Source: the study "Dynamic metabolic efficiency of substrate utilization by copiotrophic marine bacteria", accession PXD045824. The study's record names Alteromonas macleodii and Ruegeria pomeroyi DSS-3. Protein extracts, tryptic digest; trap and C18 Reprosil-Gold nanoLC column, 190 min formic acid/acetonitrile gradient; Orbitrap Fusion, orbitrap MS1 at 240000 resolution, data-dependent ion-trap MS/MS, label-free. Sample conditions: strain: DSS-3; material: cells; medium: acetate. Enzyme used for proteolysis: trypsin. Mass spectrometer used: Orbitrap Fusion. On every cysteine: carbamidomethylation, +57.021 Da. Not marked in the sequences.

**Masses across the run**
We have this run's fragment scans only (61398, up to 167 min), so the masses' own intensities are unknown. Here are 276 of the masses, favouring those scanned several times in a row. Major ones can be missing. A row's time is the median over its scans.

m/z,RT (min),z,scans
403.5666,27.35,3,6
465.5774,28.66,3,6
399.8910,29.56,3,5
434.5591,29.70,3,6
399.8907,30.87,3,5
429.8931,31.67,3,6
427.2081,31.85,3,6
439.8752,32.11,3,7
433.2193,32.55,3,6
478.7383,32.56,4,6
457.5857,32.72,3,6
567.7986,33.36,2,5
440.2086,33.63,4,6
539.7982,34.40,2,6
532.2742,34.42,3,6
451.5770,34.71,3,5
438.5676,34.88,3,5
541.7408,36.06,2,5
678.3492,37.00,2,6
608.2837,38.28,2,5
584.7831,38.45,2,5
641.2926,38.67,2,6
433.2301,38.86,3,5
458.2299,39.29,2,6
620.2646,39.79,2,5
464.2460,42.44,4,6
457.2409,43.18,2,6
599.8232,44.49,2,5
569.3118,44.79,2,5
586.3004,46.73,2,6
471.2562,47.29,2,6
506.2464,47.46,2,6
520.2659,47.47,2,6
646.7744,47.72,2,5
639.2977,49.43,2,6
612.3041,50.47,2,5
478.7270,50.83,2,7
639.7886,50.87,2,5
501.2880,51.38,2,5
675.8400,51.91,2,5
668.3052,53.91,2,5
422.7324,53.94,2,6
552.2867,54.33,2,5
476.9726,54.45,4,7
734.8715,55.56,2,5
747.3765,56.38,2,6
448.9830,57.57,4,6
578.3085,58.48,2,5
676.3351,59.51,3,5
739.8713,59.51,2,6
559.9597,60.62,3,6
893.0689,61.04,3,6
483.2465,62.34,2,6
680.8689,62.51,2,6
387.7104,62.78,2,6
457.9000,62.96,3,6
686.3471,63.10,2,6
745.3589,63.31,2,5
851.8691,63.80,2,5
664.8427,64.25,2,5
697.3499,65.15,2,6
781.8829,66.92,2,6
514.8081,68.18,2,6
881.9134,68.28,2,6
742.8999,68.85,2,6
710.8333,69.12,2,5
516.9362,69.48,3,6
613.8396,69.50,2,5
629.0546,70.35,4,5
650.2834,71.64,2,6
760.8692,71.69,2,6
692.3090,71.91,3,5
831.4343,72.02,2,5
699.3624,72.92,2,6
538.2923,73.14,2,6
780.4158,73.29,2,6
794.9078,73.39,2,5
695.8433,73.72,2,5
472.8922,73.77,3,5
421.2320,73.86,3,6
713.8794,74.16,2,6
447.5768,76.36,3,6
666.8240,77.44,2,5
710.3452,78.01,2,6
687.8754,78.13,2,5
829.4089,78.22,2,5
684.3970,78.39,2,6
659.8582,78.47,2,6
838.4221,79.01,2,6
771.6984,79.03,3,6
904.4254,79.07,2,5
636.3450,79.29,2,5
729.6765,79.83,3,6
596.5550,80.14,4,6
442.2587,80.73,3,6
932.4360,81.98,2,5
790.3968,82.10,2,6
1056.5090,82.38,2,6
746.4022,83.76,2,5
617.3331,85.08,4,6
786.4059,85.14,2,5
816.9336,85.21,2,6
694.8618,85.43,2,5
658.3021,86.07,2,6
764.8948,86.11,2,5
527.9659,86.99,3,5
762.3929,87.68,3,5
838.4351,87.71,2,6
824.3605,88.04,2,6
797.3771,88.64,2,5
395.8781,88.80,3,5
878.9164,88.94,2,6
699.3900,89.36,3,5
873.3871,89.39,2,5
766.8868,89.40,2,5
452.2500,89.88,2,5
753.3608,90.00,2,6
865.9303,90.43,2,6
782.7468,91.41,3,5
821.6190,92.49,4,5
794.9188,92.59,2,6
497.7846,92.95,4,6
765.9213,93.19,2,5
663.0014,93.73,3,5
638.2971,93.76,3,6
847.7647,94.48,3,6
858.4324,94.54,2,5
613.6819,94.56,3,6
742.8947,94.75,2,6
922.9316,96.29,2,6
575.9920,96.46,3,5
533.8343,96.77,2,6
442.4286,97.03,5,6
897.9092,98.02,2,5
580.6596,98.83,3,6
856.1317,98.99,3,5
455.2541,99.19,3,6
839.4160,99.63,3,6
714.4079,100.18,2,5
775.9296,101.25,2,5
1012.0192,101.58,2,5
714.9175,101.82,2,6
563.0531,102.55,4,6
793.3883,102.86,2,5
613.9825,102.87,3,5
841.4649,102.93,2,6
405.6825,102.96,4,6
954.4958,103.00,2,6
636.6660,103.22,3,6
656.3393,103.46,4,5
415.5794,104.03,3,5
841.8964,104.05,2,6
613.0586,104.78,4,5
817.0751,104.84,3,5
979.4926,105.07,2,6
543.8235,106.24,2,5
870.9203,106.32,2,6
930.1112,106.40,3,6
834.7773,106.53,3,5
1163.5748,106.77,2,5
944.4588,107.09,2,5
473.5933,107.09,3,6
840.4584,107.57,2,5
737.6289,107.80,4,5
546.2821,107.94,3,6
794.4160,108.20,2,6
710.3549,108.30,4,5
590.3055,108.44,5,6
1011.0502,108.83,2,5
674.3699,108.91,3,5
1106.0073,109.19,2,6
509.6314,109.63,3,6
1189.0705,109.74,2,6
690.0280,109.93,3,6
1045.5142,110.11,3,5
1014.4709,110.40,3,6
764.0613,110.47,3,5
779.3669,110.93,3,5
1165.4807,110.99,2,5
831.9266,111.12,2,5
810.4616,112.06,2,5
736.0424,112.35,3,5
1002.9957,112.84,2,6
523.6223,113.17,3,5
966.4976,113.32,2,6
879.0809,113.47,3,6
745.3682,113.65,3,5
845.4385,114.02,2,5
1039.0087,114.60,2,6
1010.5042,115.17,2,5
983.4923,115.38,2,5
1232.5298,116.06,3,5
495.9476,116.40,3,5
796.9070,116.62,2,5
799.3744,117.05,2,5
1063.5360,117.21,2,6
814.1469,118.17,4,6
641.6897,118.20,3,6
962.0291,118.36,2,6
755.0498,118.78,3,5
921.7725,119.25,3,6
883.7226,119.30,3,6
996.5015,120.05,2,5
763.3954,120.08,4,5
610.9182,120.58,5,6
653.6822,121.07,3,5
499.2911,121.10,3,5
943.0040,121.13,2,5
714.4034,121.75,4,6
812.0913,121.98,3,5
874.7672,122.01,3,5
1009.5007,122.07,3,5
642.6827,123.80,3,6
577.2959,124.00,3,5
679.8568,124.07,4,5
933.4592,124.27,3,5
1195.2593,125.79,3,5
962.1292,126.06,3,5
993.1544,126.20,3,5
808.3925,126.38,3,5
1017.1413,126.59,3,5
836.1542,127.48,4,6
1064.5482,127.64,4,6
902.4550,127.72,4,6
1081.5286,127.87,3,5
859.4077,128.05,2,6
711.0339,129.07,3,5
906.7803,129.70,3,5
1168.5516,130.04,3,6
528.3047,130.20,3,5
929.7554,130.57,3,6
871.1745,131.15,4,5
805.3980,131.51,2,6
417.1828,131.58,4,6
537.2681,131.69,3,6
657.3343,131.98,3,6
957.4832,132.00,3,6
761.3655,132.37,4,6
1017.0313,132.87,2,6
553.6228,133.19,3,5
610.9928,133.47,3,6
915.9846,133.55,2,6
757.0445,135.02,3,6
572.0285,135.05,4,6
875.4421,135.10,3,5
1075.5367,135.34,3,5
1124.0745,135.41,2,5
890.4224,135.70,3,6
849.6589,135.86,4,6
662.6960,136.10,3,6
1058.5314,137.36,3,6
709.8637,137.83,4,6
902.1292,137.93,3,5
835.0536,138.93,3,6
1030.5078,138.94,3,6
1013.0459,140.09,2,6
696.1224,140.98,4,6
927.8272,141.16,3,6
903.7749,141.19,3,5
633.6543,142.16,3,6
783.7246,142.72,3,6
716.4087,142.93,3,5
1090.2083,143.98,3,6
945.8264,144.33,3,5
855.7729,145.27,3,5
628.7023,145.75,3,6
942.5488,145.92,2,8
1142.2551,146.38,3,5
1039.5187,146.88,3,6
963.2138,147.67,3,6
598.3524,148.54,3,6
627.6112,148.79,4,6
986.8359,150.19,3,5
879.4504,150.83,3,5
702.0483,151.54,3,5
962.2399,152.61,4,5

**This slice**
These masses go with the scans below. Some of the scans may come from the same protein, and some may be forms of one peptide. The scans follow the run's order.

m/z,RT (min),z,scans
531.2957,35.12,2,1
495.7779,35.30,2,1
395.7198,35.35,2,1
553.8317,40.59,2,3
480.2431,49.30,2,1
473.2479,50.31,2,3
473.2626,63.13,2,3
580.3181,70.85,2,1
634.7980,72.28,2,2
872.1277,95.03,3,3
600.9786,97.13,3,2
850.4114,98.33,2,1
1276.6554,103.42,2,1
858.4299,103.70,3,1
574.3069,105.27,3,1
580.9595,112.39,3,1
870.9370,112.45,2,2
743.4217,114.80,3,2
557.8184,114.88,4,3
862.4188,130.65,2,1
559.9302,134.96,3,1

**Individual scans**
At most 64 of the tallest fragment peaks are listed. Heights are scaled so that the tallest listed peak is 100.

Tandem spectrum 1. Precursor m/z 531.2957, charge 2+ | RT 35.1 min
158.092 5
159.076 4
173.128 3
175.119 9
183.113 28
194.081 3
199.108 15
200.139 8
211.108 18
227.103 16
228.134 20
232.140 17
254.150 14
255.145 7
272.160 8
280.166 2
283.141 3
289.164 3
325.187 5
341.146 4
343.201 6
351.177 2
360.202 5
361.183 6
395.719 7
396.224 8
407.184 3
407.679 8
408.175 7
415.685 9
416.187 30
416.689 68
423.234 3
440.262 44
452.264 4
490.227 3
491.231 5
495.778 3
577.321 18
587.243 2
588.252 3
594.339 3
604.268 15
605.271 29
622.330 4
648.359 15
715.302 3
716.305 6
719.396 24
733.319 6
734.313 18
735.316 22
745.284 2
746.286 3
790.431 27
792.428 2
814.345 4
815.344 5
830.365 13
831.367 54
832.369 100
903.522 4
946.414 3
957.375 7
Peptide: ASIAAAHPAPR
How sure: 0.99
Next best: none in contention
Assigned peaks: y1 175.119; y4 440.262; y5 577.321; y5^2+ 289.164; y6 648.359; y9 903.522; y9^2+ 452.264; y10^2+ 495.778; b2 159.076; b3 272.160; b4 343.201; b7 622.330; b8 719.396; b8^2+ 360.202; b9 790.431; b9^2+ 395.719; y1-NH3 158.092; y2-NH3 255.145; y4-NH3 423.234; b3-H2O 254.150; b4-H2O 325.187; b5-H2O 396.224; a7 594.339; internal-AAAH 351.177

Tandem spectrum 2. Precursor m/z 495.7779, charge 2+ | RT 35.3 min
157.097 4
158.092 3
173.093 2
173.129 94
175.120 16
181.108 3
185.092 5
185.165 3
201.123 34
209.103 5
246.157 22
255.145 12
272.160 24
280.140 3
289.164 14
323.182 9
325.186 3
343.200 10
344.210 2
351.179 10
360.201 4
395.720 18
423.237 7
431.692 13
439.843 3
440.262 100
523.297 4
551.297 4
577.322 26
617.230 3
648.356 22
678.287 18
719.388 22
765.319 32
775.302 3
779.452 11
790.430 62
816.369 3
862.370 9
Relative to scan 1, the neutral mass is about 71.04 Da lighter. Shared peaks include that scan's y1, y4, y5 and y5^2+. Shifted by that mass: scan 1's b3 to 201.123 (b2 here), b4 to 272.160 (b3 here), b7 to 551.297 (b6 here), b8 to 648.356 (b7 here), b9 to 719.388 (b8 here).
Peptide: SIAAAHPAPR
How sure: 0.99
Next best: none in contention
Assigned peaks: y1 175.120; y4 440.262; y5 577.322; y5^2+ 289.164; y8 790.430; y8^2+ 395.720; b2 201.123; b3 272.160; b4 343.200; b6 551.297; b7 648.356; b8 719.388; b8^2+ 360.201; y1-NH3 158.092; y2-NH3 255.145; y4-NH3 423.237; b4-H2O 325.186; a2 173.129; a6 523.297; internal-AH-CO 181.108; internal-AH 209.103; internal-AAH 280.140; internal-AAAH 351.179

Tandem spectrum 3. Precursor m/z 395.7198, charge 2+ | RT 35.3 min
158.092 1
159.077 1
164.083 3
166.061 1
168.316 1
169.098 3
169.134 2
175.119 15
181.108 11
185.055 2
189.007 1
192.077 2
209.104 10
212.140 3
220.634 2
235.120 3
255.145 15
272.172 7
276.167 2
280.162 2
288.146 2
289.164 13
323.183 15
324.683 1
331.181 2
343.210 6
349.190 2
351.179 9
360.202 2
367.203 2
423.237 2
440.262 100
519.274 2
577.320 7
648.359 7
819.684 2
Against scan 2, the neutral mass is about 200.12 Da lighter. Shared peaks include that scan's y1, y4, y5 and y5^2+. Shifted by that mass: scan 2's b6 to 351.179 (b4 here), b8 to 519.274 (b6 here).
Peptide: AAAHPAPR
How sure: 0.99
Next best: none in contention
Assigned peaks: y1 175.119; y2 272.172; y3 343.210; y4 440.262; y4^2+ 220.634; y5 577.320; y5^2+ 289.164; y6 648.359; y6^2+ 324.683; y7^2+ 360.202; b4 351.179; b6 519.274; y1-NH3 158.092; y2-NH3 255.145; y4-NH3 423.237; a4 323.183; internal-PA 169.098; internal-AH-CO 181.108; internal-AH 209.104; internal-HP 235.120

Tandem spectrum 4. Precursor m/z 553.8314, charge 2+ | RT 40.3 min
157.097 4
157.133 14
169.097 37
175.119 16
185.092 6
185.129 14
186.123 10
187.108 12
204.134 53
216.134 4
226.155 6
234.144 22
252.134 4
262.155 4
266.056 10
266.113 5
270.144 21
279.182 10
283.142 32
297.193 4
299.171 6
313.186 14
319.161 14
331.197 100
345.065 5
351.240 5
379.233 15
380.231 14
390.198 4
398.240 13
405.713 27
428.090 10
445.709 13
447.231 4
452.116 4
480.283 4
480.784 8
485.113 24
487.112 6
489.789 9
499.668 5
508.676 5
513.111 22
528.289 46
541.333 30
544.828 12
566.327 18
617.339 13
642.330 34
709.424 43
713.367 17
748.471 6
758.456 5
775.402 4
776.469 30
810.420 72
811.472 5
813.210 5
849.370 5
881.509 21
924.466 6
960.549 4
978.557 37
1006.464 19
Peptide: KPATPAPLPSK
How sure: 0.99
Next best: none in contention
Assigned peaks: y2 234.144; y3 331.197; y5 541.333; y7 709.424; y9 881.509; y10 978.557; y10^2+ 489.789; b2 226.155; b3 297.193; b4 398.240; b6 566.327; b8 776.469; b10 960.549; b10^2+ 480.784; y2-H2O 216.134; y3-H2O 313.186; b3-H2O 279.182; b4-H2O 380.231; b8-H2O 758.456; a8 748.471; precursor-H2O^2+ 544.828; internal-PAT-H2O 252.134; internal-PAT 270.144; internal-PAPL 379.233
Likely co-fragmented peptide: LANPANPGQAR, charge 2, m/z 554.80; its peaks: y1 175.119; b2 185.129; b3 299.171; y5 528.289; y6 642.330; y7 713.367; y8 810.420; y9 924.466

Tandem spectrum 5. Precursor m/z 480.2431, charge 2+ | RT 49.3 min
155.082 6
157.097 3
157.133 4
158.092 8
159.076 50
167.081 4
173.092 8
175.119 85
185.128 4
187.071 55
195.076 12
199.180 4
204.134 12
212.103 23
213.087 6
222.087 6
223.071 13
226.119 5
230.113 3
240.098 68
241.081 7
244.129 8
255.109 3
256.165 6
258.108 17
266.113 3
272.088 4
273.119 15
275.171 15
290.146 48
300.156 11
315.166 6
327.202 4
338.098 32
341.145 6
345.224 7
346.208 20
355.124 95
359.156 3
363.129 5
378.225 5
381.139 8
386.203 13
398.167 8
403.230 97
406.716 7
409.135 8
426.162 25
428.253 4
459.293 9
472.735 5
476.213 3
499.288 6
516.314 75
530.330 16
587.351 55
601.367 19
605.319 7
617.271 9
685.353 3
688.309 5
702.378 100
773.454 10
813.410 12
Peptide: EQDALIDR
How sure: 0.99
Next best: none in contention
Assigned peaks: y1 175.119; y2 290.146; y3 403.230; y4 516.314; y5 587.351; y6 702.378; b2 258.108; y1-NH3 158.092; y2-NH3 273.119; y3-NH3 386.203; y4-NH3 499.288; y6-NH3 685.353; y7-NH3 813.410; y7-H2O^2+ 406.716; b2-H2O 240.098; b2-NH3 241.081; b3-H2O 355.124; b4-H2O 426.162; a2 230.113; internal-AL-CO 157.133; internal-AL 185.128; internal-DAL 300.156
Likely co-fragmented peptide: DAATAAIAAGK, charge 2, m/z 480.26; its peaks: b2 187.071; y2 204.134; y3 275.171; y4 346.208; b4 359.156; y5 459.293; y6 530.330; y7 601.367; y9 773.454

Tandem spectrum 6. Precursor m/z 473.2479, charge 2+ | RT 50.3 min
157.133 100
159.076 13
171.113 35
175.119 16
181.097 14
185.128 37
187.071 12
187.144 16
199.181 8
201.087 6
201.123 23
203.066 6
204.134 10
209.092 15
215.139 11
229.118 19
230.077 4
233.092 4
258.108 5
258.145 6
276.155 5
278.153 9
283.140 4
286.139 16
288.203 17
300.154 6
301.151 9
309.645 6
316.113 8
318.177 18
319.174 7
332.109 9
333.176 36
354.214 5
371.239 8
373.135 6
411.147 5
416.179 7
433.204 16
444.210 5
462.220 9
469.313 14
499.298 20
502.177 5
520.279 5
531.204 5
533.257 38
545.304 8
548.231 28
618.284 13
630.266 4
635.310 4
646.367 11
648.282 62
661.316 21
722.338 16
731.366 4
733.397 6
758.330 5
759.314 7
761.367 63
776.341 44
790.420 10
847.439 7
Peptide: ALIDAEGEK
How sure: 0.99
Next best: none in contention
Assigned peaks: y2 276.155; y3 333.176; y4 462.220; y5 533.257; y6 648.282; y7 761.367; b2 185.128; y2-H2O 258.145; y4-H2O 444.210; y6-H2O 630.266; a2 157.133; internal-AEG 258.108; internal-IDA 300.154; internal-DAE 316.113; internal-DAEG 373.135

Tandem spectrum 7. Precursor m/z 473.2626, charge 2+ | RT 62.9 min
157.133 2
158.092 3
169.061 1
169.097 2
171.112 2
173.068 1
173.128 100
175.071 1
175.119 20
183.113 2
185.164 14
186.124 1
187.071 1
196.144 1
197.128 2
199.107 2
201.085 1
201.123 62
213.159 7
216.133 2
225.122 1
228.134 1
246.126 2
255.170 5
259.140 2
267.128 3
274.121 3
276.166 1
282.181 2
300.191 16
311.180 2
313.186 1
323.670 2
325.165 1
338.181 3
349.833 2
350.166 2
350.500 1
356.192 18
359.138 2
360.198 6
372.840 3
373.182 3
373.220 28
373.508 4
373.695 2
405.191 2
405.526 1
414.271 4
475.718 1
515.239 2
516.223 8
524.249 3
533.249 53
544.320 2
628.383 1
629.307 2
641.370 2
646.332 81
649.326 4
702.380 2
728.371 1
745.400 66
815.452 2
Peptide: SLVLCPTR
How sure: 0.99
Next best: none in contention
Assigned peaks: y1 175.119; y2 276.166; y3 373.220; y4 533.249; y4^2+ 267.128; y5 646.332; y5^2+ 323.670; y6 745.400; b2 201.123; b3 300.191; y1-NH3 158.092; y2-NH3 259.140; y3-NH3 356.192; y4-H2O 515.239; y4-NH3 516.223; y5-NH3 629.307; y6-NH3 728.371; b2-H2O 183.113; b3-H2O 282.181; a2 173.128; internal-PT-CO 171.112; internal-LV-CO 185.164; internal-PT 199.107; internal-LV 213.159; internal-LC-CO 246.126; internal-LC 274.121; internal-CPT 359.138

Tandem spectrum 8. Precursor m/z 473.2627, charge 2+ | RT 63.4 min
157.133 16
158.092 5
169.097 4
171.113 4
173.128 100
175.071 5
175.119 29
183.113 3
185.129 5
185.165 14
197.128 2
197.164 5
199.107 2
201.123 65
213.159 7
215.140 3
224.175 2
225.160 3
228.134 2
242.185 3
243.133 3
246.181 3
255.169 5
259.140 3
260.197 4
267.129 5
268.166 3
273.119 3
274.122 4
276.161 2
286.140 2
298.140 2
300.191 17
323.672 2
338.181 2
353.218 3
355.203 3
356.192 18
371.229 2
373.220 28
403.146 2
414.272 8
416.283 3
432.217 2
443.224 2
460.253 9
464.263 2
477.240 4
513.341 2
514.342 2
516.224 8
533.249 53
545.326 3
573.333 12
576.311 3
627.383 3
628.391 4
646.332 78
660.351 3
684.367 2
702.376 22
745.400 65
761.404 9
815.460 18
The same precursor as scan 7. The peaks in common include that scan's b3, y1, y3, y4, y4^2+, y5, y5^2+ and y6.
Peptide: SLVLCPTR
How sure: 0.99
Next best: none in contention
Assigned peaks: y1 175.119; y3 373.220; y4 533.249; y4^2+ 267.129; y5 646.332; y5^2+ 323.672; y6 745.400; b2 201.123; b3 300.191; y1-NH3 158.092; y2-NH3 259.140; y3-NH3 356.192; y4-NH3 516.224; b2-H2O 183.113; a2 173.128; internal-PT-CO 171.113; internal-LV-CO 185.165; internal-PT 199.107; internal-LV 213.159; internal-LC 274.122
Likely co-fragmented peptide: KLEIGLDR, charge 2, m/z 472.28; its peaks: b2 242.185; b3 371.229; y4 460.253; y5 573.333; y6 702.376; y7 815.460

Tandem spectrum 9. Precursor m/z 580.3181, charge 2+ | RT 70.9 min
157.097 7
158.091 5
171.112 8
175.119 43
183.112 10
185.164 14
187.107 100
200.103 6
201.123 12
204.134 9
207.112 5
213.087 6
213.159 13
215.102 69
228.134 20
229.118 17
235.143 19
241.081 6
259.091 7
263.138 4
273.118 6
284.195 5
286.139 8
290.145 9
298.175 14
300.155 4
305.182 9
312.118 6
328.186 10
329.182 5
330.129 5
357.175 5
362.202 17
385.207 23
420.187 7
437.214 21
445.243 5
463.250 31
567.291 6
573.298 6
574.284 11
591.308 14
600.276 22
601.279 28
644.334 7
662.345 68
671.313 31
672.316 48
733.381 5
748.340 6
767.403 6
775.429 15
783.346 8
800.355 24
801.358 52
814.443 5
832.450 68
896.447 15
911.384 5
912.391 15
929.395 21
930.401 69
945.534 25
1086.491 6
Peptide: DVLGIAQTGTGK
How sure: 0.99
Next best: none in contention
Assigned peaks: y2 204.134; y3 305.182; y4 362.202; y5 463.250; y6 591.308; y7 662.345; y8 775.429; y9 832.450; y10 945.534; b2 215.102; b3 328.186; b4 385.207; y5-H2O 445.243; y6-H2O 573.298; y6-NH3 574.284; y7-H2O 644.334; y9-H2O 814.443; a2 187.107; internal-LG 171.112; internal-VL-CO 185.164; internal-AQ 200.103; internal-VL 213.159; internal-LGI 284.195
Likely co-fragmented peptide: AGVEEAYFDR, charge 2, m/z 578.77; its peaks: y1 175.119; b3 228.134; y2 290.145; b4 357.175; y3 437.214; y4 600.276; y5 671.313; y6 800.355; y7 929.395

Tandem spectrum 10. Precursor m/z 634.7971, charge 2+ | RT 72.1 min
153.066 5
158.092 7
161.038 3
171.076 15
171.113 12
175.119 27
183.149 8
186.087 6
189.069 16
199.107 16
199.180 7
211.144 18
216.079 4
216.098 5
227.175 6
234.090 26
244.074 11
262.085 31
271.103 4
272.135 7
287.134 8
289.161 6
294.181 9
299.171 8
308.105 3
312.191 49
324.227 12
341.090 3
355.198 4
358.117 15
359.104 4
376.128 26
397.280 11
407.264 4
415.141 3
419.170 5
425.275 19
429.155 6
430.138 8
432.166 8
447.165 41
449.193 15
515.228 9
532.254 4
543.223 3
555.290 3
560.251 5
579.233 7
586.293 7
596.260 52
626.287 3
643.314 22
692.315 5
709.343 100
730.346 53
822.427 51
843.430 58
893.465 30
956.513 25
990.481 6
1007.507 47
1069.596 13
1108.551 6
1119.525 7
Peptide: CTNAIIFCNR
How sure: 0.99
Next best: none in contention
Assigned peaks: y1 175.119; y2 289.161; y3 449.193; y4 596.260; y5 709.343; y6 822.427; y7 893.465; y8 1007.507; y9 1108.551; b2 262.085; b3 376.128; b4 447.165; b5 560.251; y1-NH3 158.092; y2-NH3 272.135; y3-NH3 432.166; y4-NH3 579.233; y5-NH3 692.315; y8-NH3 990.481; b2-H2O 244.074; b3-H2O 358.117; b3-NH3 359.104; b4-H2O 429.155; b4-NH3 430.138; b5-NH3 543.223; a2 234.090; a4 419.170; a5 532.254; precursor-NH3^2+ 626.287; internal-NA 186.087; internal-II-CO 199.180; internal-TN 216.098; internal-II 227.175; internal-TNA 287.134; internal-NAI 299.171; internal-FC 308.105
Likely co-fragmented peptide: TPLIISGPAQDR, charge 2, m/z 634.35; its peaks: b2 199.107; b3 312.191; b4 425.275; y5 586.293; y6 643.314; y7 730.346; y8 843.430; y9 956.513; y10 1069.596

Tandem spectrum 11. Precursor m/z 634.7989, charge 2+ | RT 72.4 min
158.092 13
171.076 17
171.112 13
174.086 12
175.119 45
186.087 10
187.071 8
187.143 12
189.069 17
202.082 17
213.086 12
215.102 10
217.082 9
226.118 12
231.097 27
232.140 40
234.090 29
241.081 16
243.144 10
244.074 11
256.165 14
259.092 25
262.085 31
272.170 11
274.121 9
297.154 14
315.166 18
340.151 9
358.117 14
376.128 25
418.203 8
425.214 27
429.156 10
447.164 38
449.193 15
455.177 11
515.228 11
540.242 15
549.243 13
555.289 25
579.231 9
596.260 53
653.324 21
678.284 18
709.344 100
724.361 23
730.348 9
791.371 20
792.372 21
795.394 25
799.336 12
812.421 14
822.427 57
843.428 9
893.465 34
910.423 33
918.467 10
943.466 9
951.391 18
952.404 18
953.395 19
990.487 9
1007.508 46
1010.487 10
The same precursor as scan 10 and at about the same time. Recurring here: scan 10's b4, y1, y3, y4, y5, y6, y7 and y8.
Peptide: CTNAIIFCNR
How sure: 0.99
Next best: none in contention
Assigned peaks: y1 175.119; y3 449.193; y4 596.260; y5 709.344; y6 822.427; y7 893.465; y8 1007.508; b2 262.085; b3 376.128; b4 447.164; y1-NH3 158.092; y4-NH3 579.231; y8-NH3 990.487; b2-H2O 244.074; b3-H2O 358.117; b4-H2O 429.156; a2 234.090; internal-NA 186.087
Likely co-fragmented peptide: NSLCIEMADGR, charge 2, m/z 633.28; its peaks: b2 202.082; y2 232.140; b3 315.166; y4 418.203; y5 549.243; y6 678.284; y7 791.371

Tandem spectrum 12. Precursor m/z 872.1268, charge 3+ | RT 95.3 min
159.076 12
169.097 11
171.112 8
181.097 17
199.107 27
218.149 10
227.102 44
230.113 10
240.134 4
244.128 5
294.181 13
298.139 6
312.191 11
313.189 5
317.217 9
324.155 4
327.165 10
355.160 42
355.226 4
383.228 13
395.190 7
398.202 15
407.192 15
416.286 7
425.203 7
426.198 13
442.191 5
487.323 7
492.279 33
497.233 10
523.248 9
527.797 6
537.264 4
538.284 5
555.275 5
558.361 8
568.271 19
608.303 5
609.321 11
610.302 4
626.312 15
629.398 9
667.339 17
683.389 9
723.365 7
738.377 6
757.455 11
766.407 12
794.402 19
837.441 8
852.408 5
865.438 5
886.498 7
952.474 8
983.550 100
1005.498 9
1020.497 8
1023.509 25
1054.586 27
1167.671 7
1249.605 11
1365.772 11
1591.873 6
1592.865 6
Peptide: SAAPAPEQSLAPEPTLAPEQAAAVVAK
How sure: 0.99
Next best: none in contention
Assigned peaks: y2 218.149; y3 317.217; y4 416.286; y5 487.323; y6 558.361; y7 629.398; y8 757.455; y9 886.498; y10 983.550; y10^2+ 492.279; y11 1054.586; y11^2+ 527.797; y12 1167.671; y14 1365.772; y14^2+ 683.389; y16 1591.873; b2 159.076; b3 230.113; b4 327.165; b5 398.202; b10 952.474; b11 1023.509; b13 1249.605; b11-H2O 1005.498; internal-AP 169.097; internal-AV 171.112; internal-PT-H2O 181.097; internal-PT 199.107; internal-PE 227.102; internal-AAP 240.134; internal-PTL-H2O 294.181; internal-APE 298.139; internal-PTL 312.191; internal-AAAV 313.189; internal-PEP 324.155; internal-PEQ 355.160; internal-PTLA 383.228; internal-PAPE 395.190; internal-PEPT 425.203; internal-APEQ 426.198; internal-PEQS 442.191; internal-PEQAA 497.233; internal-PAPEQ 523.248; internal-PEPTL 538.284; internal-PEQSL 555.275; internal-PEQAAA 568.271; internal-PEPTLA 609.321; internal-PEQSLA 626.312; y16 13C 1592.865

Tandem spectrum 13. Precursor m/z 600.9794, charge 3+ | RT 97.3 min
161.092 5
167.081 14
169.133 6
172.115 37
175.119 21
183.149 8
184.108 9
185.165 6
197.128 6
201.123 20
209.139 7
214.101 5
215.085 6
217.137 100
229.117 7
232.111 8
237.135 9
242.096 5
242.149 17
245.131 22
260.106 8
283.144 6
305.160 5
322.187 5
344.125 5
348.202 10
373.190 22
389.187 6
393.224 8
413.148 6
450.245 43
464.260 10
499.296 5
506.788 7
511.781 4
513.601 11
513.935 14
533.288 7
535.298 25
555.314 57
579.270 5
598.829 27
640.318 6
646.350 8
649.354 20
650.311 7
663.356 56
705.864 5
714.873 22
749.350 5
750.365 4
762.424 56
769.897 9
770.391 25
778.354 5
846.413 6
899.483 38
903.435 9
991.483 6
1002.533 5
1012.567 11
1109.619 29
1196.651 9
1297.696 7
Peptide: MLQMTSPLHVQAAAFR
How sure: 0.99
Next best: none in contention
Assigned peaks: y1 175.119; y2 322.187; y3 393.224; y4 464.260; y5 535.298; y6 663.356; y7 762.424; y8 899.483; y8^2+ 450.245; y9 1012.567; y9^2+ 506.788; y10 1109.619; y10^2+ 555.314; y11 1196.651; y11^2+ 598.829; y12 1297.696; y12^2+ 649.354; y13^2+ 714.873; b2 245.131; b3 373.190; y2-NH3 305.160; y13-H2O^2+ 705.864; y14-H2O^2+ 769.897; y14-NH3^2+ 770.391; a2 217.137; internal-HV-CO 209.139; internal-QM-CO 232.111; internal-HV 237.135; internal-LQ 242.149; internal-QM 260.106; internal-PLH 348.202

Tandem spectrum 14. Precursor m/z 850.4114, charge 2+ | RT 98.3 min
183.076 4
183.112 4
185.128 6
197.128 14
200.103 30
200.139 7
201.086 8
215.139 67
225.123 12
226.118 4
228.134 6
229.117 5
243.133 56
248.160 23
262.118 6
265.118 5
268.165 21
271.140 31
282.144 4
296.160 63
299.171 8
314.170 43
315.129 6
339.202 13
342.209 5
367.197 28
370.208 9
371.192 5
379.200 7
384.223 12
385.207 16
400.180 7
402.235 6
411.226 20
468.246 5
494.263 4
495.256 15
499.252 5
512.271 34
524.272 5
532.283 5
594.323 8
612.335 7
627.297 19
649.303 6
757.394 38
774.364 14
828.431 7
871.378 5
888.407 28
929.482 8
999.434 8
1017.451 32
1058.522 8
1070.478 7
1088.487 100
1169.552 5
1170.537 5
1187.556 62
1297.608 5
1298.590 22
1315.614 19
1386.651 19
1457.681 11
Peptide: ELAAQVAENFDTYTK
How sure: 0.99
Next best: none in contention
Assigned peaks: y2 248.160; y3 411.226; y4 512.271; y5 627.297; y6 774.364; y7 888.407; y8 1017.451; y9 1088.487; y10 1187.556; y11 1315.614; y12 1386.651; y13 1457.681; b2 243.133; b3 314.170; b4 385.207; b6 612.335; y4-H2O 494.263; y7-NH3 871.378; y8-H2O 999.434; y9-H2O 1070.478; y10-H2O 1169.552; y11-H2O 1297.608; y11-NH3 1298.590; y11-H2O^2+ 649.303; b2-H2O 225.123; b3-H2O 296.160; b4-H2O 367.197; b5-H2O 495.256; b6-H2O 594.323; b11-H2O 1170.537; a2 215.139; internal-AE-H2O 183.076; internal-LA 185.128; internal-AQ 200.103; internal-QV-CO 200.139; internal-AE 201.086; internal-QV 228.134; internal-NF 262.118; internal-TY 265.118; internal-AAQ 271.140; internal-AQV 299.171; internal-AEN 315.129; internal-AAQV 370.208; internal-LAAQ 384.223

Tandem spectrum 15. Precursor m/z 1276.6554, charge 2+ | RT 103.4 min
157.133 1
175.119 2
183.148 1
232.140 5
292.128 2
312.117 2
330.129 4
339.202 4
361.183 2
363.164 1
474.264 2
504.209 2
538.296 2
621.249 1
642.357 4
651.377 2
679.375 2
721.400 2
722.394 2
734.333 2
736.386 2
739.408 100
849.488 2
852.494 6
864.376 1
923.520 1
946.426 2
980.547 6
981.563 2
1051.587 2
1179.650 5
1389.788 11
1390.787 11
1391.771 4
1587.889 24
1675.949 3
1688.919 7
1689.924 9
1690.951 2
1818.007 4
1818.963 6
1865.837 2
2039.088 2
Peptide: AIEEAGYETPTPIQAGAIPPALEGR at M+1
How sure: 0.99
Next best: none in contention
Assigned peaks: y1 175.119; y2 232.140; y3 361.183; y4 474.264; y6 642.357; y7 739.408; y8 852.494; y9 923.520; y10 980.547; y11 1051.587; y12 1179.650; y14 1389.788; y16 1587.889; y17 1688.919; b7 734.333; y7-H2O 721.400; y7-NH3 722.394; b9-H2O 946.426; a2 157.133; internal-AGY 292.128; internal-EEA-H2O 312.117; internal-EEA 330.129; internal-PIQ 339.202; internal-PIQAGA 538.296; y14 13C 1390.787; y17 13C 1689.924

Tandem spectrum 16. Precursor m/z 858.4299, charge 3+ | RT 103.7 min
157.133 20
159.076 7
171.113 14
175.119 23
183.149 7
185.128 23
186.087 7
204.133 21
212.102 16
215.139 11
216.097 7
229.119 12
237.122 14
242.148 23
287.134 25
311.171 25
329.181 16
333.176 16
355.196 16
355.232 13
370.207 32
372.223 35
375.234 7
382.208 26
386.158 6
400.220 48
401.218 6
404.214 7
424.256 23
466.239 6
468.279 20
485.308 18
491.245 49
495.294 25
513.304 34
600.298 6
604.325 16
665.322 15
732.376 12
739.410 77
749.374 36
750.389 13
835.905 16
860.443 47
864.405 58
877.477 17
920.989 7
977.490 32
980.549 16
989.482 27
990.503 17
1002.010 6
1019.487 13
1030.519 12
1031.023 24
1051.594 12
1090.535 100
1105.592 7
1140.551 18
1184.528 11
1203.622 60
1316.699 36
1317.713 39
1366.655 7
Peptide: LENGHLLVLDSGGQYLDGTTDVTR
How sure: 0.90
Next best: none in contention
Assigned peaks: y1 175.119; y3 375.234; y7 749.374; y8 864.405; y9 977.490; y10 1140.551; b9^2+ 495.294; y4-NH3^2+ 237.122; a2 215.139; a3 329.181

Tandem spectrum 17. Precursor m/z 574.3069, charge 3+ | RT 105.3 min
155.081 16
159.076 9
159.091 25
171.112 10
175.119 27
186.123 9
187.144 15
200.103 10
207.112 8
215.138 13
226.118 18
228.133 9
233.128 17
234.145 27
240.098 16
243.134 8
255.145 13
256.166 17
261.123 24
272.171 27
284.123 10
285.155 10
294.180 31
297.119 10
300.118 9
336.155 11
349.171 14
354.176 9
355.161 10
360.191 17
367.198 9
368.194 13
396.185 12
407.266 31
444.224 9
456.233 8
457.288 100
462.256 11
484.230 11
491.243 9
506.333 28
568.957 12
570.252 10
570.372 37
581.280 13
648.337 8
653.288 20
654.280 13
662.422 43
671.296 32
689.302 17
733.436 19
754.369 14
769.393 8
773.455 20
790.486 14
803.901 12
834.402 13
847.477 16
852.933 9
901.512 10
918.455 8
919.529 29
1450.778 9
Peptide: QATASETIEQGVVLFK
How sure: 0.99
Next best: none in contention
Assigned peaks: y2 294.180; y3 407.266; y4 506.333; y6 662.422; y7 790.486; y8 919.529; b2 200.103; b7 689.302; y7-NH3 773.455; y8-H2O 901.512; b3-NH3 284.123; b4-H2O 354.176; b4-NH3 355.161; b6-H2O 570.252; b7-H2O 671.296; internal-GVV 256.166; internal-QGV 285.155
Likely co-fragmented peptide: QSALKDQLDAWIDSK, charge 3, m/z 573.30; its peaks: y2 234.145; y3 349.171; y4 462.256; y5 648.337; y7 834.402

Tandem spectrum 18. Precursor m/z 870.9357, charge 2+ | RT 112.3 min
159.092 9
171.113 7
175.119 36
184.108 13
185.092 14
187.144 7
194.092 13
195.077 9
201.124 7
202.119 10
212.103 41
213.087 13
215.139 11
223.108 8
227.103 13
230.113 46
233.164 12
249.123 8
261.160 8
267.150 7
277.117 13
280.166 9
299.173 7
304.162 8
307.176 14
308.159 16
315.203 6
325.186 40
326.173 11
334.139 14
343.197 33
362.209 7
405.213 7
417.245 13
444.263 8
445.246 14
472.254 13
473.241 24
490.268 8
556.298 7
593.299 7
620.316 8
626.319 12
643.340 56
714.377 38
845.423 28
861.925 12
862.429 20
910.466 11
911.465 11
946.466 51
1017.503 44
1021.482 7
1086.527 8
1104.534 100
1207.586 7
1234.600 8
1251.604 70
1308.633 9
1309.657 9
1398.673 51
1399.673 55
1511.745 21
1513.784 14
Peptide: QTLFFSATMAPEIER
How sure: 0.99
Next best: none in contention
Assigned peaks: y1 175.119; y2 304.162; y3 417.245; y5 643.340; y6 714.377; y7 845.423; y8 946.466; y9 1017.503; y10 1104.534; y11 1251.604; y12 1398.673; y13 1511.745; b2 230.113; b3 343.197; b4 490.268; y5-NH3 626.319; y10-H2O 1086.527; b2-H2O 212.103; b2-NH3 213.087; b3-H2O 325.186; b3-NH3 326.173; b4-H2O 472.254; b4-NH3 473.241; a2 202.119; a3 315.203; precursor-H2O^2+ 861.925; precursor-NH3^2+ 862.429; internal-TL-CO 187.144; internal-TL 215.139; internal-PE 227.103; internal-LF-CO 233.164; internal-LF 261.160; internal-TLF 362.209; y12 13C 1399.673

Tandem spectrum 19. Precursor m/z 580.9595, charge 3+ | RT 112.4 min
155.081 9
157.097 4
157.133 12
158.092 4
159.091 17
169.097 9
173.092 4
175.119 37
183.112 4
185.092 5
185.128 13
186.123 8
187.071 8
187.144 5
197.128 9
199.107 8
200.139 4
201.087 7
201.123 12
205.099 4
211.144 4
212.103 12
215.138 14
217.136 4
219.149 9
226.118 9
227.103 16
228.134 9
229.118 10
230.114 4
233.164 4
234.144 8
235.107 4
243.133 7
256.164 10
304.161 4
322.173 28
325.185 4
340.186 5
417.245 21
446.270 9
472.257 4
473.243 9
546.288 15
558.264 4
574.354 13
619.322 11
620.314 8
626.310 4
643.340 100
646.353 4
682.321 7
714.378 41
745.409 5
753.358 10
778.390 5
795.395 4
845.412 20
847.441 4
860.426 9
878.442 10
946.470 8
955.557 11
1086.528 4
Same neutral mass as scan 18, in a different charge state and at about the same time. The peaks in common include scan 18's b2, y1, y2, y3, y5, y6, y7 and y8.
Peptide: QTLFFSATMAPEIER
How sure: 0.99
Next best: none in contention
Assigned peaks: y1 175.119; y2 304.161; y3 417.245; y4 546.288; y5 643.340; y5^2+ 322.173; y6 714.378; y7 845.412; y8 946.470; y11^2+ 626.310; b2 230.114; b7 795.395; y1-NH3 158.092; y10-H2O 1086.528; b2-H2O 212.103; b3-H2O 325.185; b4-H2O 472.257; b4-NH3 473.243; b5-H2O 619.322; b5-NH3 620.314; b8-H2O 878.442; internal-AT-H2O 155.081; internal-AP 169.097; internal-AT 173.092; internal-TL-CO 187.144; internal-TL-H2O 197.128; internal-PE-CO 199.107; internal-TL 215.138; internal-PE 227.103; internal-FS 235.107; internal-EI 243.133; internal-PEI 340.186

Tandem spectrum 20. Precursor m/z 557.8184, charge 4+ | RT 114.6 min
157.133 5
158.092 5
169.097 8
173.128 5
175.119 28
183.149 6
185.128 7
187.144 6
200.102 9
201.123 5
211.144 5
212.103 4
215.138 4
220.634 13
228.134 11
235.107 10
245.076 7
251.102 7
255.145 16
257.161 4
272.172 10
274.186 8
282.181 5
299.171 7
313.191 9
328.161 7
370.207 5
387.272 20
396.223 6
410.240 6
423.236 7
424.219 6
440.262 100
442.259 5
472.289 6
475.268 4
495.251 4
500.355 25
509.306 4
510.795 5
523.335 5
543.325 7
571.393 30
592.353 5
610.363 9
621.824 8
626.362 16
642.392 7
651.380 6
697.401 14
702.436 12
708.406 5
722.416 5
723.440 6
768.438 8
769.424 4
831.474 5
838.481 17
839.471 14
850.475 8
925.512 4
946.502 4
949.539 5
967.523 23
Peptide: AALNAPLAQVQALQAAASVPAPR
How sure: 0.99
Next best: none in contention
Assigned peaks: y1 175.119; y2 272.172; y4 440.262; y4^2+ 220.634; y6 626.362; y7 697.401; y8 768.438; y9 839.471; y10 967.523; b4 370.207; b7 651.380; b8 722.416; b9 850.475; b10 949.539; y1-NH3 158.092; y2-NH3 255.145; y10-H2O^2+ 475.268; b5-H2O 423.236; b5-NH3 424.219; internal-AL-CO 157.133; internal-AP 169.097; internal-PL-CO 183.149; internal-AL 185.128; internal-AQ 200.102; internal-PL 211.144; internal-LN 228.134; internal-APL 282.181; internal-ALN 299.171; internal-LNAP 396.223; internal-PLAQ 410.240; internal-PLAQV 509.306
Likely co-fragmented peptide: GVRPISLDEMAILVR, charge 3, m/z 556.99; its peaks: y2 274.186; y3 387.272; y4 500.355; b5 523.335; y5 571.393; b6 610.363; y6 702.436; y7 831.474; b8 838.481; y8 946.502

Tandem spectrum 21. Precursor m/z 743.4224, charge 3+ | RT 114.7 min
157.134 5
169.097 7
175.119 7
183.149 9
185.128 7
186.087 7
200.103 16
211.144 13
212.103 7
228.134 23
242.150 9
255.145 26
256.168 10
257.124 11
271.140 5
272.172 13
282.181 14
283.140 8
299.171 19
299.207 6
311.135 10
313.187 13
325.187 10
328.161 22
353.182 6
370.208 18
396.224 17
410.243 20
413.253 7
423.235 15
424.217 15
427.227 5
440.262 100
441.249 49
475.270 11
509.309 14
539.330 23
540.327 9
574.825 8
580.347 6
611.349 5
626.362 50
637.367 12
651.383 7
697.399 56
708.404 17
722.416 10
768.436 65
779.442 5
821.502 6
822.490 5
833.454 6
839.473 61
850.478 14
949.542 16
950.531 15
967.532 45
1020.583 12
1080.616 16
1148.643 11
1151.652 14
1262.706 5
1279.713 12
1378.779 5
The same neutral mass as scan 20, at another charge and at about the same time. Shared peaks include scan 20's y1, y2, y4, y6, y7, y8, y9 and y10.
Peptide: AALNAPLAQVQALQAAASVPAPR
How sure: 0.99
Next best: none in contention
Assigned peaks: y1 175.119; y2 272.172; y4 440.262; y5 539.330; y6 626.362; y7 697.399; y8 768.436; y9 839.473; y10 967.532; y11 1080.616; y12 1151.652; y13 1279.713; y14 1378.779; b3 256.168; b4 370.208; b5 441.249; b7 651.383; b8 722.416; b9 850.478; b10 949.542; b12 1148.643; y2-NH3 255.145; b4-NH3 353.182; b5-H2O 423.235; b5-NH3 424.217; b9-NH3 833.454; a5 413.253; internal-AL-CO 157.134; internal-AP 169.097; internal-PL-CO 183.149; internal-AL 185.128; internal-NA 186.087; internal-AQ 200.103; internal-PL 211.144; internal-LN 228.134; internal-LQ 242.150; internal-QAA 271.140; internal-APL 282.181; internal-NAP 283.140; internal-ALN 299.171; internal-LAQ 313.187; internal-LNAP 396.224; internal-PLAQ 410.243; internal-AQVQ 427.227; internal-PLAQV 509.309; internal-PLAQVQ 637.367

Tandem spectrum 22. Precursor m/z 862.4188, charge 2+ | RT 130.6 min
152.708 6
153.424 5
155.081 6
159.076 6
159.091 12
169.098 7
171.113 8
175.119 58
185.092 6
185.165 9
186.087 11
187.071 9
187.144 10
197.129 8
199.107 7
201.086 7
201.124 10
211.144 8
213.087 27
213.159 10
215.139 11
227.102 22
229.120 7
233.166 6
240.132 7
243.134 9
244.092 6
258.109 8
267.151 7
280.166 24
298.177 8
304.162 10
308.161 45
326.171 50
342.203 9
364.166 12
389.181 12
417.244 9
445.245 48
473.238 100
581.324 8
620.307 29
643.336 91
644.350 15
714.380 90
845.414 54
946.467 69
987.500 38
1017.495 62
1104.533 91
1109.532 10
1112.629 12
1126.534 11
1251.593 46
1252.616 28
Compared with scan 19, the neutral mass is about 17.03 Da lighter. The peaks in common include scan 19's y1, y2, y3, y5, y6, y7 and y8. Shifted by that mass: scan 19's b2 to 213.087.
Peptide: [Gln->pyro-Glu]-QTLFFSATMAPEIER
How sure: 0.99
Next best: none in contention
Assigned peaks: y1 175.119; y2 304.162; y3 417.244; y5 643.336; y6 714.380; y7 845.414; y8 946.467; y9 1017.495; y10 1104.533; y11 1251.593; b2 213.087; b3 326.171; b4 473.238; b5 620.307; b3-H2O 308.161; a2 185.092; a3 298.177; a4 445.245; internal-SA 159.076; internal-AP 169.098; internal-TL-CO 187.144; internal-TL-H2O 197.129; internal-PE-CO 199.107; internal-TL 215.139; internal-PE 227.102; internal-EI 243.134

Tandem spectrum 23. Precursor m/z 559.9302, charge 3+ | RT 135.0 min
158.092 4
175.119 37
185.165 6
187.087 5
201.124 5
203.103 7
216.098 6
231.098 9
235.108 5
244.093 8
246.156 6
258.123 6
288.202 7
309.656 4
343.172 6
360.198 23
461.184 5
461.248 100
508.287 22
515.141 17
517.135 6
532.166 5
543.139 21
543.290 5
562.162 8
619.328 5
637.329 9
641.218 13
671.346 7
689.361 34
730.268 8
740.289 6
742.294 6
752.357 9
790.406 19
Peptide: unknown

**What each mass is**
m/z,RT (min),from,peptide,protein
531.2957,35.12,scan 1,ASIAAAHPAPR,Uncharacterized protein (V5V0J8)
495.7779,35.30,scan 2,SIAAAHPAPR,Uncharacterized protein (V5V0J8)
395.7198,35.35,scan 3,AAAHPAPR,Uncharacterized protein (V5V0J8)
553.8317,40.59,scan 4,KPATPAPLPSK,Uncharacterized protein (V5V0J8)
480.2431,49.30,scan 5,EQDALIDR,rhlE
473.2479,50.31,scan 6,ALIDAEGEK,rhlE
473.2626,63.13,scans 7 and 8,SLVLCPTR,rhlE
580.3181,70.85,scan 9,DVLGIAQTGTGK,rhlE
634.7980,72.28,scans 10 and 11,CTNAIIFCNR,rhlE
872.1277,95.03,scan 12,SAAPAPEQSLAPEPTLAPEQAAAVVAK,Uncharacterized protein (V5V0J8)
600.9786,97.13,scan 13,MLQMTSPLHVQAAAFR,Uncharacterized protein (V5V0J8)
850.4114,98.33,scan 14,ELAAQVAENFDTYTK,rhlE
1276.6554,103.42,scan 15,AIEEAGYETPTPIQAGAIPPALEGR at M+1,rhlE
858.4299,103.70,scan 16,LENGHLLVLDSGGQYLDGTTDVTR,"Metallopeptidase, family M24 (Q5LPJ1)"
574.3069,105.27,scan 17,QATASETIEQGVVLFK,rhlE
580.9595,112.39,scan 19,QTLFFSATMAPEIER,rhlE
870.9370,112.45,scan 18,QTLFFSATMAPEIER,rhlE
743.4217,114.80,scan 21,AALNAPLAQVQALQAAASVPAPR,Uncharacterized protein (V5V0J8)
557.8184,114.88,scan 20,AALNAPLAQVQALQAAASVPAPR,Uncharacterized protein (V5V0J8)
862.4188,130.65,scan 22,[Gln->pyro-Glu]-QTLFFSATMAPEIER,rhlE
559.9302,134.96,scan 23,unknown,-

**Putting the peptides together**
- Scans 1, 2, 3, 4, 12, 13, 20 and 21: 7 peptides of Uncharacterized protein (SPO1352a, V5V0J8). These scans cover residues 1-16, 35-57, 76-102, 151-161 and 165-175 of its 181 residues.
- Scans 5, 6, 7, 8, 9, 10, 11, 14, 15, 17, 18, 19 and 22: 9 peptides of DEAD-box ATP-dependent RNA helicase RhpA (rhlE, Q5LTH1). These scans cover residues 16-52, 76-98, 115-122, 180-194, 211-226 and 243-261 of its 471 residues.